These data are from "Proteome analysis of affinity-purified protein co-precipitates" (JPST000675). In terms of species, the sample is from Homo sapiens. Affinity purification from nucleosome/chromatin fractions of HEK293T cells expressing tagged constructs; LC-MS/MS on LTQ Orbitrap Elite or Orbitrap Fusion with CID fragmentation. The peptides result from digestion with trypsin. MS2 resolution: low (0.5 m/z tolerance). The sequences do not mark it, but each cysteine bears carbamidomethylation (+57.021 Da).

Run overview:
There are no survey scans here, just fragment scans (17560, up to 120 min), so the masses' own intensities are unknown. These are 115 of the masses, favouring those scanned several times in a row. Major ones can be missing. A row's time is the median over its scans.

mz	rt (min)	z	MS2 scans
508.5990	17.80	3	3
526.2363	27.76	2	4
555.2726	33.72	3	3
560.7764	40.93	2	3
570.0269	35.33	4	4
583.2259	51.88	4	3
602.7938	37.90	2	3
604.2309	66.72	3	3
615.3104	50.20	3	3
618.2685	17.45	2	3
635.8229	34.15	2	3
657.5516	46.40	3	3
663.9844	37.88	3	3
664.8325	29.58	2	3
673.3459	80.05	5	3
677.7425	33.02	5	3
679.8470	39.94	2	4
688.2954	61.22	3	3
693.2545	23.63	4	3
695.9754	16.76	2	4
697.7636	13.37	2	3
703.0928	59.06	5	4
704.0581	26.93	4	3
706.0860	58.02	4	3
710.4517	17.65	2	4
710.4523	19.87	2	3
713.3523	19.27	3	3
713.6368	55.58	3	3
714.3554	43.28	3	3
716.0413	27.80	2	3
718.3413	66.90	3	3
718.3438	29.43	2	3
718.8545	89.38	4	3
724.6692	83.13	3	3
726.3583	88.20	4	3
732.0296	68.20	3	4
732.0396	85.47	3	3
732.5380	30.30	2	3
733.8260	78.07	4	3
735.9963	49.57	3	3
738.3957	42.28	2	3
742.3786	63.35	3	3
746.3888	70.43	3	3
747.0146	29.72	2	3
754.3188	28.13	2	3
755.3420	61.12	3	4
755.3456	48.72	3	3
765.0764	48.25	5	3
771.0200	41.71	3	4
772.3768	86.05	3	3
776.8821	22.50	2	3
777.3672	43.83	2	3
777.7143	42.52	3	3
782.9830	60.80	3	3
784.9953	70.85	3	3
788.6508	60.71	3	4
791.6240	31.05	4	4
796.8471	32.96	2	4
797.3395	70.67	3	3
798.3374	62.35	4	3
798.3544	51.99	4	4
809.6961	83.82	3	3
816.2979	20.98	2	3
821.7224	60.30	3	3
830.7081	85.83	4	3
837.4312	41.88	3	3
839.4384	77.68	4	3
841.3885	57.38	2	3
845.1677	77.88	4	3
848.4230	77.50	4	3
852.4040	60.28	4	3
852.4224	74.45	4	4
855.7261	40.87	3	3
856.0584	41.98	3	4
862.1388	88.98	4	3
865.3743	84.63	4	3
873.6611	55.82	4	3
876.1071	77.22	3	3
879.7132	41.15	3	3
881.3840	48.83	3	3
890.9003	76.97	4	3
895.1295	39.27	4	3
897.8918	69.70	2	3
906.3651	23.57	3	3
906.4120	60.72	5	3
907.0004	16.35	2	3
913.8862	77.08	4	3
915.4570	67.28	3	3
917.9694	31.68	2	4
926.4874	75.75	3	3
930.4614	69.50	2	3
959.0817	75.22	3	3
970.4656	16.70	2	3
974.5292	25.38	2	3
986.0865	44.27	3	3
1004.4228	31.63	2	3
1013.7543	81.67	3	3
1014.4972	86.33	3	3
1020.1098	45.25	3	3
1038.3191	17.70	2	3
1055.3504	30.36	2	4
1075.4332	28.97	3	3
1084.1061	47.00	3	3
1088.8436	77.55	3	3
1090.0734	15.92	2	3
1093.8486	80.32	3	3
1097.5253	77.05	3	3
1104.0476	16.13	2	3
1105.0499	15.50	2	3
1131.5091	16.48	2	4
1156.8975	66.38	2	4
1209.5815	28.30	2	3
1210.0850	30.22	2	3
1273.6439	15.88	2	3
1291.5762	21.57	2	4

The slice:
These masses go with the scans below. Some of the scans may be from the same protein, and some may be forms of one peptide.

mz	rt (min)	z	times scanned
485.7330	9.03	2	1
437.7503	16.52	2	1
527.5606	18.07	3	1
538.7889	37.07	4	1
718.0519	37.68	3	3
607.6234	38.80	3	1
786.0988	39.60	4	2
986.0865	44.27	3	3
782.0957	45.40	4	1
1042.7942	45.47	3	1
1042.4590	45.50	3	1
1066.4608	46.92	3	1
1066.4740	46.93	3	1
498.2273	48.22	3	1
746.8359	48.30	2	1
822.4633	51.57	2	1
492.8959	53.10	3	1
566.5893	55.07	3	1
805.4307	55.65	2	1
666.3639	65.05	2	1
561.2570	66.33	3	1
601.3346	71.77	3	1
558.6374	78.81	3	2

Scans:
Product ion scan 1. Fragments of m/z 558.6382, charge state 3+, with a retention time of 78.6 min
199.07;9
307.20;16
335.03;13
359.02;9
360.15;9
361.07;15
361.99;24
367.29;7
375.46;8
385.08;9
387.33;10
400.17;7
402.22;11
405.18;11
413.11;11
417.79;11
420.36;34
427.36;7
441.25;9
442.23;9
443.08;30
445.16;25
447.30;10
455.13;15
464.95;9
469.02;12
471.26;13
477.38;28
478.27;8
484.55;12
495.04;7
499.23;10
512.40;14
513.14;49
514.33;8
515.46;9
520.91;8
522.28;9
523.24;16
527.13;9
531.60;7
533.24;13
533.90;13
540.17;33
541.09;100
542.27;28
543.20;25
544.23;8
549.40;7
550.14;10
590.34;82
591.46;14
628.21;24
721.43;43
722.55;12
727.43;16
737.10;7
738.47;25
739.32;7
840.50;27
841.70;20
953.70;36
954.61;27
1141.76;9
Peptide: VVVENGELIMGILCK (prob. 99%)
Protein: DNA-directed RNA polymerase II subunit RPB1 (POLR2A, P24928)
Interpreted peaks:
mz,ion
590.34,y5
721.43,y6
953.70,b9
420.36,y3
477.38,b9(2+)
954.61,b9 iso1
840.50,b8
738.47,y13(2+)
628.21,b12(2+)
307.20,y2
727.43,b7
523.24,b5-H2O
591.46,y5 iso1
533.90,b10-H2O(2+)
533.24,y4
722.55,y6 iso1
402.22,y3-H2O
417.79,y7(2+)
1141.76,b11
199.07,b2
427.36,b4

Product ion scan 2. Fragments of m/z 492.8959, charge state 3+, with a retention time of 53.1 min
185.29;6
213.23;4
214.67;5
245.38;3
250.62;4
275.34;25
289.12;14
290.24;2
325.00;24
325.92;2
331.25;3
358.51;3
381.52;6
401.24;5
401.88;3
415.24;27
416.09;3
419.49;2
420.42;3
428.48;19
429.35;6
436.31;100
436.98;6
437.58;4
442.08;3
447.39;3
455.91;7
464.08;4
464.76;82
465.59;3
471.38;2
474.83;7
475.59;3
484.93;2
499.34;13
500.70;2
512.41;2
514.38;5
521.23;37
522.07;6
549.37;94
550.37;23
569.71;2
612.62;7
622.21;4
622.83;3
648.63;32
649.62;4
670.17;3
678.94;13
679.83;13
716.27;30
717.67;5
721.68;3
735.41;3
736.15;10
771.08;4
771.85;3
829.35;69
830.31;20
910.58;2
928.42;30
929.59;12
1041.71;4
Peptide: HMCDGDIVIFNR (prob. 99%)
Protein: DNA-directed RNA polymerase II subunit RPB1 (POLR2A, P24928)
Interpreted peaks:
mz,ion
436.31,y3
549.37,y4
464.76,b8(2+)
829.35,b7
521.23,b9(2+)
648.63,y5
928.42,b8
716.27,b6
415.24,b7(2+)
275.34,y4(2+)
325.00,y5(2+)
550.37,y4 iso1
830.31,b7 iso1
289.12,y2
929.59,b8 iso1
381.52,y6(2+)
401.24,a3
649.62,y5 iso1

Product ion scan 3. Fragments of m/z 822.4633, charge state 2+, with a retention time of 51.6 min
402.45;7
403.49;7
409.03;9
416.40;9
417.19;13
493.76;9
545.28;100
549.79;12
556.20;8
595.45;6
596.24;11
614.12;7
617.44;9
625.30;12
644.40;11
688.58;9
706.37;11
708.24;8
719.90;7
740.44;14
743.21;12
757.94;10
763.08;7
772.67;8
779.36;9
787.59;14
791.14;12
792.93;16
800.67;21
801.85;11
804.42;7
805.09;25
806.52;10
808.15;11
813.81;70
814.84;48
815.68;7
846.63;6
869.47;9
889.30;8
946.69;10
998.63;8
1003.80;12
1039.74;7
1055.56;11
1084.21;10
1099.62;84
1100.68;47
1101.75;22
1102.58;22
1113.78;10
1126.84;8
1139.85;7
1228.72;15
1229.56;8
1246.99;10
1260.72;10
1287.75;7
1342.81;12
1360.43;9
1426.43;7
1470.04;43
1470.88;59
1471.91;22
Peptide: RVQFGVLSPDELKR (prob. 90%)
Protein: DNA-directed RNA polymerase II subunit RPB1 (POLR2A, P24928)
Interpreted peaks:
mz,ion
545.28,y4
1099.62,b10
813.81,p-H2O(2+)
1470.88,y13-NH3
1100.68,b10 iso1
1470.04,b13
1471.91,y13-NH3 iso1
800.67,b7
1228.72,b11
740.44,y6-NH3
801.85,b7 iso1
1113.78,y10
1260.72,y11
416.40,y3
869.47,b8-H2O
1229.56,b11 iso1
772.67,a7
1039.74,y9-NH3

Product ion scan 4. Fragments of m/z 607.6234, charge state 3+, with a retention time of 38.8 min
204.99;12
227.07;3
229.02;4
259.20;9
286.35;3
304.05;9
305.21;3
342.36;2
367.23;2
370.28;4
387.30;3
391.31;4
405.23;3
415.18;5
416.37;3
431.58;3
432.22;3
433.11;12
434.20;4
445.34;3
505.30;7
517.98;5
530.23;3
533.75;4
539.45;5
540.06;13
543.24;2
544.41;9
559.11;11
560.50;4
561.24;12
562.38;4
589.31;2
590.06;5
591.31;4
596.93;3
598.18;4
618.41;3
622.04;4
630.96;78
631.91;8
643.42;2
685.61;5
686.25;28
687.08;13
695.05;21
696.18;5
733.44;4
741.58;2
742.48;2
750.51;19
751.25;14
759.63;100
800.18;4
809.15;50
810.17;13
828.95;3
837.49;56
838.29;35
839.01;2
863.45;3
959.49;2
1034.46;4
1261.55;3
Peptide: FGVEQPEGDEDLTKEK (prob. 99%)
Protein: DNA-directed RNA polymerase II subunit RPB1 (POLR2A, P24928)
Interpreted peaks:
mz,ion
759.63,y13(2+)
630.96,y11(2+)
837.49,y15(2+)
809.15,y14(2+)
686.25,y12-NH3(2+) or y12-H2O(2+)
695.05,y12(2+)
750.51,y13-H2O(2+)
433.11,b4
561.24,b5
204.99,b2
544.41,b10(2+)
304.05,b3
505.30,y4
434.20,b4 iso1
1034.46,y9
733.44,y6
562.38,b5 iso1
618.41,y5
367.23,y6(2+)
543.24,b5-H2O

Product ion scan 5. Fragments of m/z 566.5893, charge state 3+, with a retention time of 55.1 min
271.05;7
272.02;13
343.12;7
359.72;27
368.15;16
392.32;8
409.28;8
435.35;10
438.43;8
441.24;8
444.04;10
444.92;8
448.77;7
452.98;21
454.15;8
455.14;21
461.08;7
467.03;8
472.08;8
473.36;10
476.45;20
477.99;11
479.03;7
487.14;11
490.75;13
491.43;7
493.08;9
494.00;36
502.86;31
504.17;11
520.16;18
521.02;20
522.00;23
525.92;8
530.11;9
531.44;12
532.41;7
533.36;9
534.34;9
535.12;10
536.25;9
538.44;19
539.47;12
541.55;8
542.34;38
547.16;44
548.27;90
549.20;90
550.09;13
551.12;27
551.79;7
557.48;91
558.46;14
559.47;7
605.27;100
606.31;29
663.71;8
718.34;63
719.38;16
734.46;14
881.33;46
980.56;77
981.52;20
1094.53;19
Peptide: ISDEECFVLGM(ox)EPR (prob. 99%)
Protein: DNA-directed RNA polymerase II subunit RPB1 (POLR2A, P24928)
Interpreted peaks:
mz,ion
605.27,y5
548.27,y4
718.34,y6
881.33,b7
547.16,b9(2+)
606.31,y5 iso1
359.72,y6(2+)
538.44,b9-H2O(2+)
719.38,y6 iso1
490.75,b8(2+)
272.02,y2
441.24,b7(2+)
409.28,y7(2+)

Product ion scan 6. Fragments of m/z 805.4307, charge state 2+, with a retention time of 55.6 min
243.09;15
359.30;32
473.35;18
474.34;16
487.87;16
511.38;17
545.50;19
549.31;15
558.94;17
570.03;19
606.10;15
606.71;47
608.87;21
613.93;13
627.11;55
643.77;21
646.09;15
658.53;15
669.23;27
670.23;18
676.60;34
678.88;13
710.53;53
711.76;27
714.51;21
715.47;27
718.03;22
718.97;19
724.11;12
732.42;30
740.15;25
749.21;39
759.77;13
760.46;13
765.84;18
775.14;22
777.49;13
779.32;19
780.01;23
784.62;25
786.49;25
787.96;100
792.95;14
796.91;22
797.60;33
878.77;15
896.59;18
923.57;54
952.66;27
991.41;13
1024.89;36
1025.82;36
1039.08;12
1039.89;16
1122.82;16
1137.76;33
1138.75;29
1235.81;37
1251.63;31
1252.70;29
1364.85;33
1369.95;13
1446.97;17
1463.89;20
Peptide: NQDDLTHKLADIVK (prob. 99%)
Protein: DNA-directed RNA polymerase II subunit RPB1 (POLR2A, P24928)
Interpreted peaks:
mz,ion
627.11,y11(2+)
923.57,y8
1024.89,y9
1364.85,b12
1137.76,y10
359.30,y3
1251.63,b11
732.42,b13(2+)
1138.75,y10 iso1
669.23,b6-H2O
786.49,y7
1463.89,b13
545.50,y5
474.34,y4
658.53,y6
243.09,b2

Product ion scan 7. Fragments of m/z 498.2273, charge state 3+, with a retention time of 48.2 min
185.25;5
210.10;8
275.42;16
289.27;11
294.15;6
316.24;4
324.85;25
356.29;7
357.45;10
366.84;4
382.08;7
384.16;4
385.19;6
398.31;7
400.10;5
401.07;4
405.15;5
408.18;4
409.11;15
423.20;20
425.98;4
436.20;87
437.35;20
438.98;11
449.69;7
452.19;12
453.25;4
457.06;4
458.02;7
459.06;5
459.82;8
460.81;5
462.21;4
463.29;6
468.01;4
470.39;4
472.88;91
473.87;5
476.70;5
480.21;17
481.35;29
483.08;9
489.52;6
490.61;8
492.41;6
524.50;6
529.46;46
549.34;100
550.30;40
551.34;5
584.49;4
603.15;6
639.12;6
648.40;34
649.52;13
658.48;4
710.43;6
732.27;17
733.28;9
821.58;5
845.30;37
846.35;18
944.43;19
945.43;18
Relative to scan 2, this peptide measures about 15.99 Da heavier. Shared peaks include that scan's y2, y3, y4, y4(2+), y5 and y5(2+). Shifted by that mass, divided by the ion's charge: scan 2's b6 to 732.27, b7 to 845.30, b7(2+) to 423.20, b8 to 944.43, b8(2+) to 472.88.
Peptide: HM(ox)CDGDIVIFNR (prob. 98%)
Protein: DNA-directed RNA polymerase II subunit RPB1 (POLR2A, P24928)
Interpreted peaks:
mz,ion
549.34,y4
472.88,b8(2+)
436.20,y3
529.46,b9(2+)
550.30,y4 iso1
845.30,b7
648.40,y5
324.85,y5(2+)
437.35,y3 iso1
423.20,b7(2+)
944.43,b8
846.35,b7 iso1
732.27,b6
275.42,y4(2+)
649.52,y5 iso1
438.98,y7(2+)
289.27,y2
733.28,b6 iso1

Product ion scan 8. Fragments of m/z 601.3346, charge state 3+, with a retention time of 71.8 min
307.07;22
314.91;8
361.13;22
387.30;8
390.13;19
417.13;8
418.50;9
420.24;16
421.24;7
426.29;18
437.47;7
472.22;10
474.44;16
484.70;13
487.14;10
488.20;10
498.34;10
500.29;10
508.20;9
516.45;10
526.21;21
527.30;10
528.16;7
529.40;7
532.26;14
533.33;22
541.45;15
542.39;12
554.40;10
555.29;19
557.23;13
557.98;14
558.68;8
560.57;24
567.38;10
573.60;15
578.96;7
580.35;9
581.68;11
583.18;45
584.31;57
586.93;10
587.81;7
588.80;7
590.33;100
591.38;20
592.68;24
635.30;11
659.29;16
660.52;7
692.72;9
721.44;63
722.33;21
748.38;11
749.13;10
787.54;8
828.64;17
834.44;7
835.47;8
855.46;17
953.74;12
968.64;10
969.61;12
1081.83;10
Compared with scan 1, this peptide measures about 128.09 Da heavier. The peaks in common include that scan's y2, y3, y4, y5 and y6. Shifted by that mass, divided by the ion's charge: that scan's b4 to 555.29 (b5 here), b7 to 855.46 (b8 here), b8 to 968.64 (b9 here), b9(2+) to 541.45 (b10(2+) here).
Peptide: KVVVENGELIMGILCK (prob. 99%)
Protein: DNA-directed RNA polymerase II subunit RPB1 (POLR2A, P24928)
Interpreted peaks:
mz,ion
590.33,y5
721.44,y6
307.07,y2
533.33,y4
722.33,y6 iso1
591.38,y5 iso1
555.29,b5
426.29,b4
828.64,b15(2+) or y15-H2O(2+)
855.46,b8
420.24,y3
474.44,y8(2+)
541.45,b10(2+)
484.70,b9(2+)
635.30,b12(2+)
748.38,b14(2+)
968.64,b9
567.38,y10(2+)
834.44,y7

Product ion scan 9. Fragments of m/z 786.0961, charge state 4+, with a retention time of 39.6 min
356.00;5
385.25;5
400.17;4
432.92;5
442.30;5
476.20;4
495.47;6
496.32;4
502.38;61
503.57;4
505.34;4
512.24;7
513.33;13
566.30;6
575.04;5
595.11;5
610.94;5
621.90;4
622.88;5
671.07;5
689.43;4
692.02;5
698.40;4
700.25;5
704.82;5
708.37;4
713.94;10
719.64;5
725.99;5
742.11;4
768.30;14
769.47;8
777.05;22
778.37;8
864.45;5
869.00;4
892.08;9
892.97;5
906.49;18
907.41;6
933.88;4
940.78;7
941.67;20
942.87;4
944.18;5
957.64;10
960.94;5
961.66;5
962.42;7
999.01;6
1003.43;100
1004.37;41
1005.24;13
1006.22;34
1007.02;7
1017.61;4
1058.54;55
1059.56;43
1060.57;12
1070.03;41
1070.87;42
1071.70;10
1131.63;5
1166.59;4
Peptide: GKNICEGGEEM(ox)DNKFGVEQPEGDEDLTK (prob. 90%)
Protein: DNA-directed RNA polymerase II subunit RPB1 (POLR2A, P24928)
Interpreted peaks:
mz,ion
1003.43,y9
502.38,y9(2+)
1070.03,b19(2+)
1004.37,y9 iso1
1006.22,b18(2+)
777.05,y7
941.67,b17(2+)
906.49,y8
713.94,b19(3+)
892.08,b16(2+)
907.41,y8 iso1
960.94,y17(2+)
1131.63,y10
476.20,y4

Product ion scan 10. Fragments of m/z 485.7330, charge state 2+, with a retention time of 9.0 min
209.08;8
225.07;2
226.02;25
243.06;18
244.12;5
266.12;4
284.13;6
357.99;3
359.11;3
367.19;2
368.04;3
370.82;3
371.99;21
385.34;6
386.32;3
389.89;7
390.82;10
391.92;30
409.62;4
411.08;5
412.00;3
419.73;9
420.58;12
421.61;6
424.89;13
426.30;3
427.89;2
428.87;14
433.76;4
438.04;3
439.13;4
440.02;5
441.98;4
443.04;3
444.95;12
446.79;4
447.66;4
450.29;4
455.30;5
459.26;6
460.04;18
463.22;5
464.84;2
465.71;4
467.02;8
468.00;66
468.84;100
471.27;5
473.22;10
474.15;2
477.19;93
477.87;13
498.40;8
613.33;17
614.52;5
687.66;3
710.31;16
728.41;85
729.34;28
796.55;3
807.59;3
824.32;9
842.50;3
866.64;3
Against scan 6, the neutral mass is about 639.40 Da lighter. Shared peaks include scan 6's b2. Shifted by that mass: scan 6's b13 to 824.32 (b7 here), y8 to 284.13 (y2 here), y9 to 385.34 (y3 here), y10 to 498.40 (y4 here).
Peptide: NQDDLTHK (prob. 99%)
Protein: DNA-directed RNA polymerase II subunit RPB1 (POLR2A, P24928)
Interpreted peaks:
mz,ion
477.19,p-H2O(2+)
728.41,y6
729.34,y6 iso1
226.02,b2-NH3
243.06,b2
613.33,y5
710.31,y6-H2O
428.87,y7(2+)
473.22,b4
419.73,y7-H2O(2+)
824.32,b7
498.40,y4
385.34,y3
284.13,y2
614.52,y5 iso1
474.15,b4 iso1
225.07,b2-H2O
367.19,y3-H2O

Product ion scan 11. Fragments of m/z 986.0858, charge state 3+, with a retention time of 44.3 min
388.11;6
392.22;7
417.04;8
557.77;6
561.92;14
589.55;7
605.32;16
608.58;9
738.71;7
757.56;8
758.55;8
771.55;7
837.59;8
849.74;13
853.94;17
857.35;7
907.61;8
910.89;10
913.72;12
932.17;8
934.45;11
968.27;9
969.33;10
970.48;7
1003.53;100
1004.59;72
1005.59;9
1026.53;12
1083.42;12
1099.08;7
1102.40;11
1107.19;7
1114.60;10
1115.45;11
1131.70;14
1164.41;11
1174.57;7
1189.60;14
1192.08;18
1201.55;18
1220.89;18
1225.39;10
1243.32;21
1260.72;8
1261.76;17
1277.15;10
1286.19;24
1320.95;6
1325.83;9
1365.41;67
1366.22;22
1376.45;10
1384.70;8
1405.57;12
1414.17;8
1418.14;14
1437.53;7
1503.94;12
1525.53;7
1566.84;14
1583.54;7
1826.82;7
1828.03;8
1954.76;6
Compared with scan 9, this peptide measures about 185.12 Da lighter. Recurring here: scan 9's y9 and y10. Shifted by that mass, divided by the ion's charge: that scan's b18(2+) to 913.72 (b16(2+) here).
Peptide: NICEGGEEM(ox)DNKFGVEQPEGDEDLTK (prob. 90%)
Protein: DNA-directed RNA polymerase II subunit RPB1 (POLR2A, P24928)
Interpreted peaks:
mz,ion
1003.53,y9
1004.59,y9 iso1
1365.41,y24(2+)
1220.89,y22(2+)
1192.08,y21(2+)
605.32,y5
1131.70,y10
1405.57,b25(2+)
913.72,b16(2+)
1376.45,b12-NH3
1114.60,y10-NH3
837.59,y15-H2O(2+)
1260.72,y11
857.35,y23(3+)
1099.08,y19(2+)
388.11,b3

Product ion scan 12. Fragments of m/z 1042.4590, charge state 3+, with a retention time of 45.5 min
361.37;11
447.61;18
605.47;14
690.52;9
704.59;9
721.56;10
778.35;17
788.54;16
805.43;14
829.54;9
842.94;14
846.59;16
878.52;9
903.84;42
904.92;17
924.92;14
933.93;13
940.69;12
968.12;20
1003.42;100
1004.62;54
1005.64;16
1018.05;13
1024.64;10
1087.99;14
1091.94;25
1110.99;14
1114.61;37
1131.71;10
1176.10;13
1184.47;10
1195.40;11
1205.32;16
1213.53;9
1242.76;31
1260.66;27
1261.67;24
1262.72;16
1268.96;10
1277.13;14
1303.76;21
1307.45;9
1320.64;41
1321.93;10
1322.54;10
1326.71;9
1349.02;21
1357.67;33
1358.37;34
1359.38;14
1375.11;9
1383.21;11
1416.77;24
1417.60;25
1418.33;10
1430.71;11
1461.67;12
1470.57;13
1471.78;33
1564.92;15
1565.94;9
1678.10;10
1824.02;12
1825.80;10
Against scan 11, the neutral mass is about 169.12 Da heavier. Shared peaks include scan 11's y5, y9, y10 and y11. Shifted by that mass, divided by the ion's charge: that scan's y21(2+) to 1277.13 (y23(2+) here).
Peptide: GKNICEGGEEMDNKFGVEQPEGDEDLTK (prob. 90%)
Protein: DNA-directed RNA polymerase II subunit RPB1 (POLR2A, P24928)
Interpreted peaks:
mz,ion
1003.42,y9
1004.62,y9 iso1
903.84,y16(2+)
1320.64,b12
1114.61,y10-NH3
1260.66,y11
1417.60,b13-NH3
1261.67,y11 iso1
1416.77,y13
846.59,y15(2+) or b15-H2O(2+)
1277.13,y23(2+)
605.47,y5
1470.57,y26(2+)
1461.67,y26-H2O(2+)
1383.21,b25(2+)
361.37,y3
1430.71,b26-H2O(2+)
1131.71,y10
1184.47,y21(2+)

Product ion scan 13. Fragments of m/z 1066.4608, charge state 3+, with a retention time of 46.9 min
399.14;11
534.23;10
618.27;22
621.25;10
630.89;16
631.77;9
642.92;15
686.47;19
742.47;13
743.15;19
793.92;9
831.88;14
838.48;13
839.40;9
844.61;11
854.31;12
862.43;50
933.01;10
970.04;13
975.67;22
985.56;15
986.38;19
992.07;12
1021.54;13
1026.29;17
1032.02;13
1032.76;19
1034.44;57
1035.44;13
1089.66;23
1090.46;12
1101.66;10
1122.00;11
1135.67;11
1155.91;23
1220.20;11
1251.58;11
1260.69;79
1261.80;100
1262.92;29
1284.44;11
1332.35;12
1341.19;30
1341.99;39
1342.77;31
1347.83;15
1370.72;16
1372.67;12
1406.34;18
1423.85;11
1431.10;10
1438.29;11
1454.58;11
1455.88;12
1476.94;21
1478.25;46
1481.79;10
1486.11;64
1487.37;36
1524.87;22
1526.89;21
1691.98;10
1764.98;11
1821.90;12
Against scan 4, this peptide measures about 1376.51 Da heavier. Recurring here: scan 4's y5, y9 and y11(2+).
Peptide: NICEGGEEMDNKFGVEQPEGDEDLTKEK (prob. 90%)
Protein: DNA-directed RNA polymerase II subunit RPB1 (POLR2A, P24928)
Interpreted peaks:
mz,ion
1260.69,y11
1486.11,y26(2+)
1034.44,y9
862.43,y7
1341.19,y24(2+)
1089.66,y19(2+)
618.27,y5
743.15,b7-NH3
630.89,y11(2+)
831.88,b15-H2O(2+)
1032.02,y18(2+)
1035.44,y9 iso1
1284.44,y22(2+)

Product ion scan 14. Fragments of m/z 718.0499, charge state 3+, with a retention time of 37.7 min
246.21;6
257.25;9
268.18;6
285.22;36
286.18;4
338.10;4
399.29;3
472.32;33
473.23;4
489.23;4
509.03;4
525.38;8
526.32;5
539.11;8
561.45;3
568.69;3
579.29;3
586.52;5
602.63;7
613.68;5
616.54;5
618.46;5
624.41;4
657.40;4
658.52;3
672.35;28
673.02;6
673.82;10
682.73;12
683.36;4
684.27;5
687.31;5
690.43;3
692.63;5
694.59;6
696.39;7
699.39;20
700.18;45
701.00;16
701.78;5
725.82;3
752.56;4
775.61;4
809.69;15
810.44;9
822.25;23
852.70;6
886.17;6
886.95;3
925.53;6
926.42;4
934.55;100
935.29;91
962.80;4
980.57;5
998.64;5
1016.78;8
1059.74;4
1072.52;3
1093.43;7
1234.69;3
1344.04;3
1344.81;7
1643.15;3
Peptide: FHPKPSDLHLQTGYKVER (prob. 99%)
Protein: DNA-directed RNA polymerase II subunit RPB1 (POLR2A, P24928)
Interpreted peaks:
mz,ion
934.55,y16(2+)
285.22,b2
672.35,y11(2+)
822.25,y14(2+)
809.69,b7
257.25,a2
852.70,y7
886.17,y15(2+)
1059.74,b9
1344.04,y11
1643.15,y14

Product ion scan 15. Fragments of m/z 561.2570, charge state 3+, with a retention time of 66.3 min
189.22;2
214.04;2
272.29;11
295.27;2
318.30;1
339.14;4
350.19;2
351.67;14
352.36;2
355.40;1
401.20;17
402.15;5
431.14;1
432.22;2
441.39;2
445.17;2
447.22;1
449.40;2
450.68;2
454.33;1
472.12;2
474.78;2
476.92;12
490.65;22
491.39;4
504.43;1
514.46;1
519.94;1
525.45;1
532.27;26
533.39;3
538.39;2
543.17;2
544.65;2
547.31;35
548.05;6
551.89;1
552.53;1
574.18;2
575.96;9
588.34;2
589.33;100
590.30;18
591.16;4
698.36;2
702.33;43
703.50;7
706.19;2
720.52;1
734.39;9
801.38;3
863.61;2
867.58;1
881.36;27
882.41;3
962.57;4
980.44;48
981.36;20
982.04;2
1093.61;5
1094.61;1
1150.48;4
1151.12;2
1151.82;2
Against scan 5, the neutral mass is about 16.00 Da lighter. Recurring here: scan 5's b7, b7(2+), b8(2+), b9(2+) and y2. Moved by the same mass, divided by the ion's charge: that scan's y4 to 532.27, y5 to 589.33, y6 to 702.33, y6(2+) to 351.67.
Peptide: ISDEECFVLGMEPR (prob. 99%)
Protein: DNA-directed RNA polymerase II subunit RPB1 (POLR2A, P24928)
Interpreted peaks:
mz,ion
589.33,y5
980.44,b8
702.33,y6
547.31,b9(2+)
881.36,b7
532.27,y4
490.65,b8(2+)
981.36,b8 iso1
590.30,y5 iso1
401.20,y3
351.67,y6(2+)
272.29,y2
734.39,b6
575.96,b10(2+)
703.50,y6 iso1
402.15,y3 iso1
1093.61,b9
1150.48,b10
801.38,y7
533.39,y4 iso1
882.41,b7 iso1
441.39,b7(2+)
295.27,y5(2+)
538.39,b9-H2O(2+)
1094.61,b9 iso1

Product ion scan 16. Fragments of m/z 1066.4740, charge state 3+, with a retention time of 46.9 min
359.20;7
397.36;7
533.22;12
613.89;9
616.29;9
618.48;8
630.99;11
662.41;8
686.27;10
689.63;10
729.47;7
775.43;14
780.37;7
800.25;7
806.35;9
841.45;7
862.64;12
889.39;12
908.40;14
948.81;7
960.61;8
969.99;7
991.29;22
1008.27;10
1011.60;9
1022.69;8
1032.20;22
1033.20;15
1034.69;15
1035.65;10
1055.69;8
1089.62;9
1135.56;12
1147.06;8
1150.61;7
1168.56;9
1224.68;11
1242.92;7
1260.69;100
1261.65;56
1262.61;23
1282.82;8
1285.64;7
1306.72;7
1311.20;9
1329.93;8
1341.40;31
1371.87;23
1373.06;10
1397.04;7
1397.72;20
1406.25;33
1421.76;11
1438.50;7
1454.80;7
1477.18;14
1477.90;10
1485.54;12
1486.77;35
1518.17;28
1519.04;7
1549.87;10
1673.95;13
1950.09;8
The same precursor as scan 13 and at about the same time. Recurring here: that scan's y5, y7, y9, y11, y11(2+), y18(2+), y19(2+) and y24(2+).
Peptide: NICEGGEEMDNKFGVEQPEGDEDLTKEK (prob. 90%)
Protein: DNA-directed RNA polymerase II subunit RPB1 (POLR2A, P24928)
Interpreted peaks:
mz,ion
1260.69,y11
1261.65,y11 iso1
1341.40,y24(2+)
1371.87,y12-NH3
1032.20,y18(2+)
1397.72,b25(2+)
1034.69,y9
1673.95,y15
1485.54,y26(2+)
1135.56,b10
862.64,y7
889.39,b8
630.99,y11(2+)
1373.06,y12-NH3 iso1
1035.65,y9 iso1
689.63,b12(2+)
1089.62,y19(2+)
1168.56,b21(2+)
618.48,y5
960.61,y8-NH3 or b17-H2O(2+)
800.25,y14-H2O(2+)
1242.92,y11-H2O

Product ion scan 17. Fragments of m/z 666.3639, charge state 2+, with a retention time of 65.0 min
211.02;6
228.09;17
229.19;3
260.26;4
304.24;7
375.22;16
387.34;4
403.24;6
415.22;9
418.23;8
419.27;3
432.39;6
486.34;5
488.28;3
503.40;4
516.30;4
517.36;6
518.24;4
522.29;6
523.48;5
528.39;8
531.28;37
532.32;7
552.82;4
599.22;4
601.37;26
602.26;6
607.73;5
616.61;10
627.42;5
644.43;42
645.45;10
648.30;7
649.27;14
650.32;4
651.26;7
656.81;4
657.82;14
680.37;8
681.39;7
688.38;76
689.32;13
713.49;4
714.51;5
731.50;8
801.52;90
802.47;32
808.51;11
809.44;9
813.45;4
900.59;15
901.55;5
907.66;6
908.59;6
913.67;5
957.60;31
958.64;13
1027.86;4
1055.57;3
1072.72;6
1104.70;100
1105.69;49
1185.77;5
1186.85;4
Peptide: VQFGVLSPDELK (prob. 99%)
Protein: DNA-directed RNA polymerase II subunit RPB1 (POLR2A, P24928)
Interpreted peaks:
mz,ion
1104.70,y10
801.52,y7
688.38,y6
1105.69,y10 iso1
644.43,b6
531.28,b5
802.47,y7 iso1
957.60,y9
601.37,y5
228.09,b2
375.22,b3
900.59,y8
958.64,y9 iso1
689.32,y6 iso1
645.45,b6 iso1
415.22,b4-NH3
731.50,b7
532.32,b5 iso1
1072.72,b10
602.26,y5 iso1
432.39,b4
714.51,b7-NH3
486.34,y4-H2O
627.42,b6-NH3
901.55,y8 iso1
1185.77,b11
713.49,b7-H2O
503.40,a5
1186.85,b11 iso1
552.82,y10(2+)
260.26,y2
1055.57,b10-NH3

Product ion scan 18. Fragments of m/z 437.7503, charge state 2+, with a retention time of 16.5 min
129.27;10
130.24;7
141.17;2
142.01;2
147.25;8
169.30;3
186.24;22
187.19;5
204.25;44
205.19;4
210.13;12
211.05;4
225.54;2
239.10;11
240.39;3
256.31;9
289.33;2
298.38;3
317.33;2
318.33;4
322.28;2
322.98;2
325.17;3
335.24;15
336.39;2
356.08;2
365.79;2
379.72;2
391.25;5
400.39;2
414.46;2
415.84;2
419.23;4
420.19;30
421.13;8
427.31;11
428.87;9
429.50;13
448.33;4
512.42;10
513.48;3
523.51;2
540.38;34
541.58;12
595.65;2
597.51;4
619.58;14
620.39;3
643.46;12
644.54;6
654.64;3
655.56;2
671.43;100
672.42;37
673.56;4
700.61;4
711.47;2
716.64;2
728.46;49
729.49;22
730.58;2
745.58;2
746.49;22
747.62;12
Peptide: VRGNLMGK (prob. 99%)
Protein: DNA-directed RNA polymerase II subunit RPB1 (POLR2A, P24928)
Interpreted peaks:
mz,ion
671.43,b6
728.46,b7
204.25,y2
672.42,b6 iso1
540.38,b5
186.24,y2-H2O
729.49,b7 iso1
335.24,y3
643.46,a6
427.31,b4
239.10,b2-NH3
512.42,a5
256.31,b2
428.87,p-H2O(2+)
147.25,y1
448.33,y4
523.51,b5-NH3
711.47,b7-NH3

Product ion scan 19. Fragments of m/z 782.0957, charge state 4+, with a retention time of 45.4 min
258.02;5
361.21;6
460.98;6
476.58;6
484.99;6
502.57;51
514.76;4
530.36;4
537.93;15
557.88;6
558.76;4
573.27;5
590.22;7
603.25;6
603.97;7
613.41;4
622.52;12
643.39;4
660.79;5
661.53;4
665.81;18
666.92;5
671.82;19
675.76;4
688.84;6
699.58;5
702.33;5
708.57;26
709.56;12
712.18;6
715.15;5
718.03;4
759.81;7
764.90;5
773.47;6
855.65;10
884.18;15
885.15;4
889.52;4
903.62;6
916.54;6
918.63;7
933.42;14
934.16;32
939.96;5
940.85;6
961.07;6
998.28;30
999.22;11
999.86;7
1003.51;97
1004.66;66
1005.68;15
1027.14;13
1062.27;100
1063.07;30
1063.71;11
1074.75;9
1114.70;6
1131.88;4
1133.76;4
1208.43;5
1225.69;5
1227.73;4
Same neutral mass as scan 12, at another charge and at about the same time. Shared peaks include that scan's y9, y10 and y16(2+).
Peptide: GKNICEGGEEMDNKFGVEQPEGDEDLTK (prob. 99%)
Protein: DNA-directed RNA polymerase II subunit RPB1 (POLR2A, P24928)
Interpreted peaks:
mz,ion
1062.27,b19(2+)
1003.51,y9
1004.66,y9 iso1
502.57,y9(2+)
998.28,b18(2+)
708.57,b19(3+)
665.81,b18(3+)
537.93,b10(2+)
884.18,b16(2+)
933.42,b17(2+)
855.65,b15(2+)
1074.75,b10
1114.70,y10-NH3
476.58,y4
903.62,y16(2+)
961.07,y17(2+)
1131.88,y10
718.03,b13(2+)

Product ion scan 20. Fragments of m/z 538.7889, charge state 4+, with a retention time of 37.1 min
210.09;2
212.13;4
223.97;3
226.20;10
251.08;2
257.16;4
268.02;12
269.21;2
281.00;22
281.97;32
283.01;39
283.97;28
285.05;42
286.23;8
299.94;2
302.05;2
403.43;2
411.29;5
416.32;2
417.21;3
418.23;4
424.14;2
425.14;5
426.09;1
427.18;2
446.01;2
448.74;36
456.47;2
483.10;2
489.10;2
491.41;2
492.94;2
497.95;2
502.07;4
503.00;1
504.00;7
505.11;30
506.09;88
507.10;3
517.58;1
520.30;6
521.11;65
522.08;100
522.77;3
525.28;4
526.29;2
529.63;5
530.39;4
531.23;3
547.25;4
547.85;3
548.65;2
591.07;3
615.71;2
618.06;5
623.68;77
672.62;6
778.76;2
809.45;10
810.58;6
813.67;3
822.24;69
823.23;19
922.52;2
Same neutral mass as scan 14, in a different charge state. The peaks in common include scan 14's b2, b7, y11(2+) and y14(2+).
Peptide: FHPKPSDLHLQTGYKVER (prob. 99%)
Protein: DNA-directed RNA polymerase II subunit RPB1 (POLR2A, P24928)
Interpreted peaks:
mz,ion
623.68,y16(3+)
822.24,y14(2+)
285.05,b2
448.74,y11(3+)
268.02,b2-NH3
809.45,b7
810.58,b7 iso1
672.62,y11(2+)
257.16,a2
547.25,y9(2+)
403.43,y3

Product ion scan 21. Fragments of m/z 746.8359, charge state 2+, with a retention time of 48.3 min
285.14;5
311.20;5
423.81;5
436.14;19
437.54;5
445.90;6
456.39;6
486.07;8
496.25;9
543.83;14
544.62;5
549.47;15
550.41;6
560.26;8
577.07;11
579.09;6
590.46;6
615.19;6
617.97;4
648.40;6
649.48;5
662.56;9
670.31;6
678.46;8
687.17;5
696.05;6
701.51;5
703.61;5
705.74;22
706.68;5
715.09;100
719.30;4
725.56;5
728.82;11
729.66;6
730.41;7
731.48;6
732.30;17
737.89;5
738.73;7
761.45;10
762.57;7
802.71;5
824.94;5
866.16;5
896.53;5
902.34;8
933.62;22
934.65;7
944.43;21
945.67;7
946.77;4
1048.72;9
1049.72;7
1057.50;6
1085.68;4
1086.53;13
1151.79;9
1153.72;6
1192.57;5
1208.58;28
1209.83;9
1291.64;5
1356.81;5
Same neutral mass as scan 7, at another charge and at about the same time. The peaks in common include scan 7's b6, b8, y3, y4 and y5.
Peptide: HM(ox)CDGDIVIFNR (prob. 98%)
Protein: DNA-directed RNA polymerase II subunit RPB1 (POLR2A, P24928)
Interpreted peaks:
mz,ion
1208.58,y10
933.62,y8
944.43,b8
436.14,y3
732.30,b6
549.47,y4
761.45,y6
1048.72,y9
678.46,y11(2+)
560.26,b4
934.65,y8 iso1
1049.72,y9 iso1
648.40,y5
550.41,y4 iso1
1057.50,b9
737.89,p-H2O(2+)
285.14,b2

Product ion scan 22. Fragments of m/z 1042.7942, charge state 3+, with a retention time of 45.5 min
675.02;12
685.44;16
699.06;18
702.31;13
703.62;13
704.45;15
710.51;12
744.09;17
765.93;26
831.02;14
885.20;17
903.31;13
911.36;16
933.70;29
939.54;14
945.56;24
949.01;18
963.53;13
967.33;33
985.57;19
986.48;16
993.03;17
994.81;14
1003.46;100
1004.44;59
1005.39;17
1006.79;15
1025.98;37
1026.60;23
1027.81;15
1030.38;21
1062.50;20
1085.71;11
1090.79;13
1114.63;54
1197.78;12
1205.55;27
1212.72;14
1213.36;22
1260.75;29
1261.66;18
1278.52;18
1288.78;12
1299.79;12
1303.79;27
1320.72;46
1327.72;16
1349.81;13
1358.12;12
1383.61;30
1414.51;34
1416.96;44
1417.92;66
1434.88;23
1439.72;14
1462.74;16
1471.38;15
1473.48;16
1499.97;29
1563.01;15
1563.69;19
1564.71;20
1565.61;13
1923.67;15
Peptide: GKNICEGGEEMDNKFGVEQPEGDEDLTK via the M+1 peak (prob. 80%) / GKN(deam)ICEGGEEMDNKFGVEQPEGDEDLTK (prob. 5%)
Deamidation and a 13C precursor both add about 1 Da.
Protein: DNA-directed RNA polymerase II subunit RPB1 (POLR2A, P24928)
Interpreted peaks (best match):
mz,ion
1003.46,y9
1004.44,y9 iso1
1114.63,y10-NH3
1320.72,b12
1416.96,y13
1260.75,y11
933.70,b17(2+)
1205.55,b11
945.56,b9
1026.60,y18(2+)
1434.88,b13
1564.71,y14 iso1
985.57,y9-H2O
1563.69,y14
1261.66,y11 iso1
685.44,b6-NH3
1563.01,b14
1439.72,b26(2+)
1212.72,y22(2+)

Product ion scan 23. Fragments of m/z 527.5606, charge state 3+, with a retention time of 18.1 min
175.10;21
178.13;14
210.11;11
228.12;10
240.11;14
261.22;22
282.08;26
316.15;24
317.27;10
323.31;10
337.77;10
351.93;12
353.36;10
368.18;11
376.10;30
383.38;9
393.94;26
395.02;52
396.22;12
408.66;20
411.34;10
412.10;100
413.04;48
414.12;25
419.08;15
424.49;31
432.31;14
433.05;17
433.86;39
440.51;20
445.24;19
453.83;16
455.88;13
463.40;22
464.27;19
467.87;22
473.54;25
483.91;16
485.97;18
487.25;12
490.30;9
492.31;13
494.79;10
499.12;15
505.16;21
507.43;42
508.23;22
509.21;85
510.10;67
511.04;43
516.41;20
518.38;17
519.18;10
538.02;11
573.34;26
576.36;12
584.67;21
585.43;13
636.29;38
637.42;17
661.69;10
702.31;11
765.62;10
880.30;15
Peptide: GKNICEGGEEMDNK (prob. 99%)
Protein: DNA-directed RNA polymerase II subunit RPB1 (POLR2A, P24928)
Interpreted peaks:
mz,ion
412.10,y7(2+)
507.43,y4
636.29,y5
376.10,y3
573.34,b5
473.54,b9(2+)
261.22,y2
584.67,y10(2+)
440.51,y8(2+)
408.66,b8(2+)
637.42,y5 iso1
351.93,b6(2+)
702.31,b6
538.02,b10(2+)

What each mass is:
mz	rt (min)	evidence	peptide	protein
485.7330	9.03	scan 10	NQDDLTHK	POLR2A
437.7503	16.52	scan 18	VRGNLMGK	POLR2A
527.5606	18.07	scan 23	GKNICEGGEEMDNK	POLR2A
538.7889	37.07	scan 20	FHPKPSDLHLQTGYKVER	POLR2A
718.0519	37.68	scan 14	FHPKPSDLHLQTGYKVER	POLR2A
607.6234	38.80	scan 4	FGVEQPEGDEDLTKEK	POLR2A
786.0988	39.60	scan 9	GKNICEGGEEM(ox)DNKFGVEQPEGDEDLTK	POLR2A
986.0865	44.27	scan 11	NICEGGEEM(ox)DNKFGVEQPEGDEDLTK	POLR2A
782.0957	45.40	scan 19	GKNICEGGEEMDNKFGVEQPEGDEDLTK	POLR2A
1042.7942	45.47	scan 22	GKNICEGGEEMDNKFGVEQPEGDEDLTK via the M+1 peak (uncertain)	POLR2A
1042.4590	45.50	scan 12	GKNICEGGEEMDNKFGVEQPEGDEDLTK	POLR2A
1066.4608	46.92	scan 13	NICEGGEEMDNKFGVEQPEGDEDLTKEK	POLR2A
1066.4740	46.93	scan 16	NICEGGEEMDNKFGVEQPEGDEDLTKEK	POLR2A
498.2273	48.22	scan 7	HM(ox)CDGDIVIFNR	POLR2A
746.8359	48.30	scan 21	HM(ox)CDGDIVIFNR	POLR2A
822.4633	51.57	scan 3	RVQFGVLSPDELKR	POLR2A
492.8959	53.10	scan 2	HMCDGDIVIFNR	POLR2A
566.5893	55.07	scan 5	ISDEECFVLGM(ox)EPR	POLR2A
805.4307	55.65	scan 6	NQDDLTHKLADIVK	POLR2A
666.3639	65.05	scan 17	VQFGVLSPDELK	POLR2A
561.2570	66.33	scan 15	ISDEECFVLGMEPR	POLR2A
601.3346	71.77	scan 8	KVVVENGELIMGILCK	POLR2A
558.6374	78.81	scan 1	VVVENGELIMGILCK	POLR2A

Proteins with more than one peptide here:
- Scans 1, 2, 3, 4, 5, 6, 7, 8, 9, 10, 11, 12, 13, 14, 15, 16, 17, 18, 19, 20, 21, 22 and 23: 15 peptides of DNA-directed RNA polymerase II subunit RPB1 (POLR2A, P24928). These scans cover residues 20-33, 150-179, 228-241, 272-285, 350-357, 431-460 and 627-642 of its 1970 residues.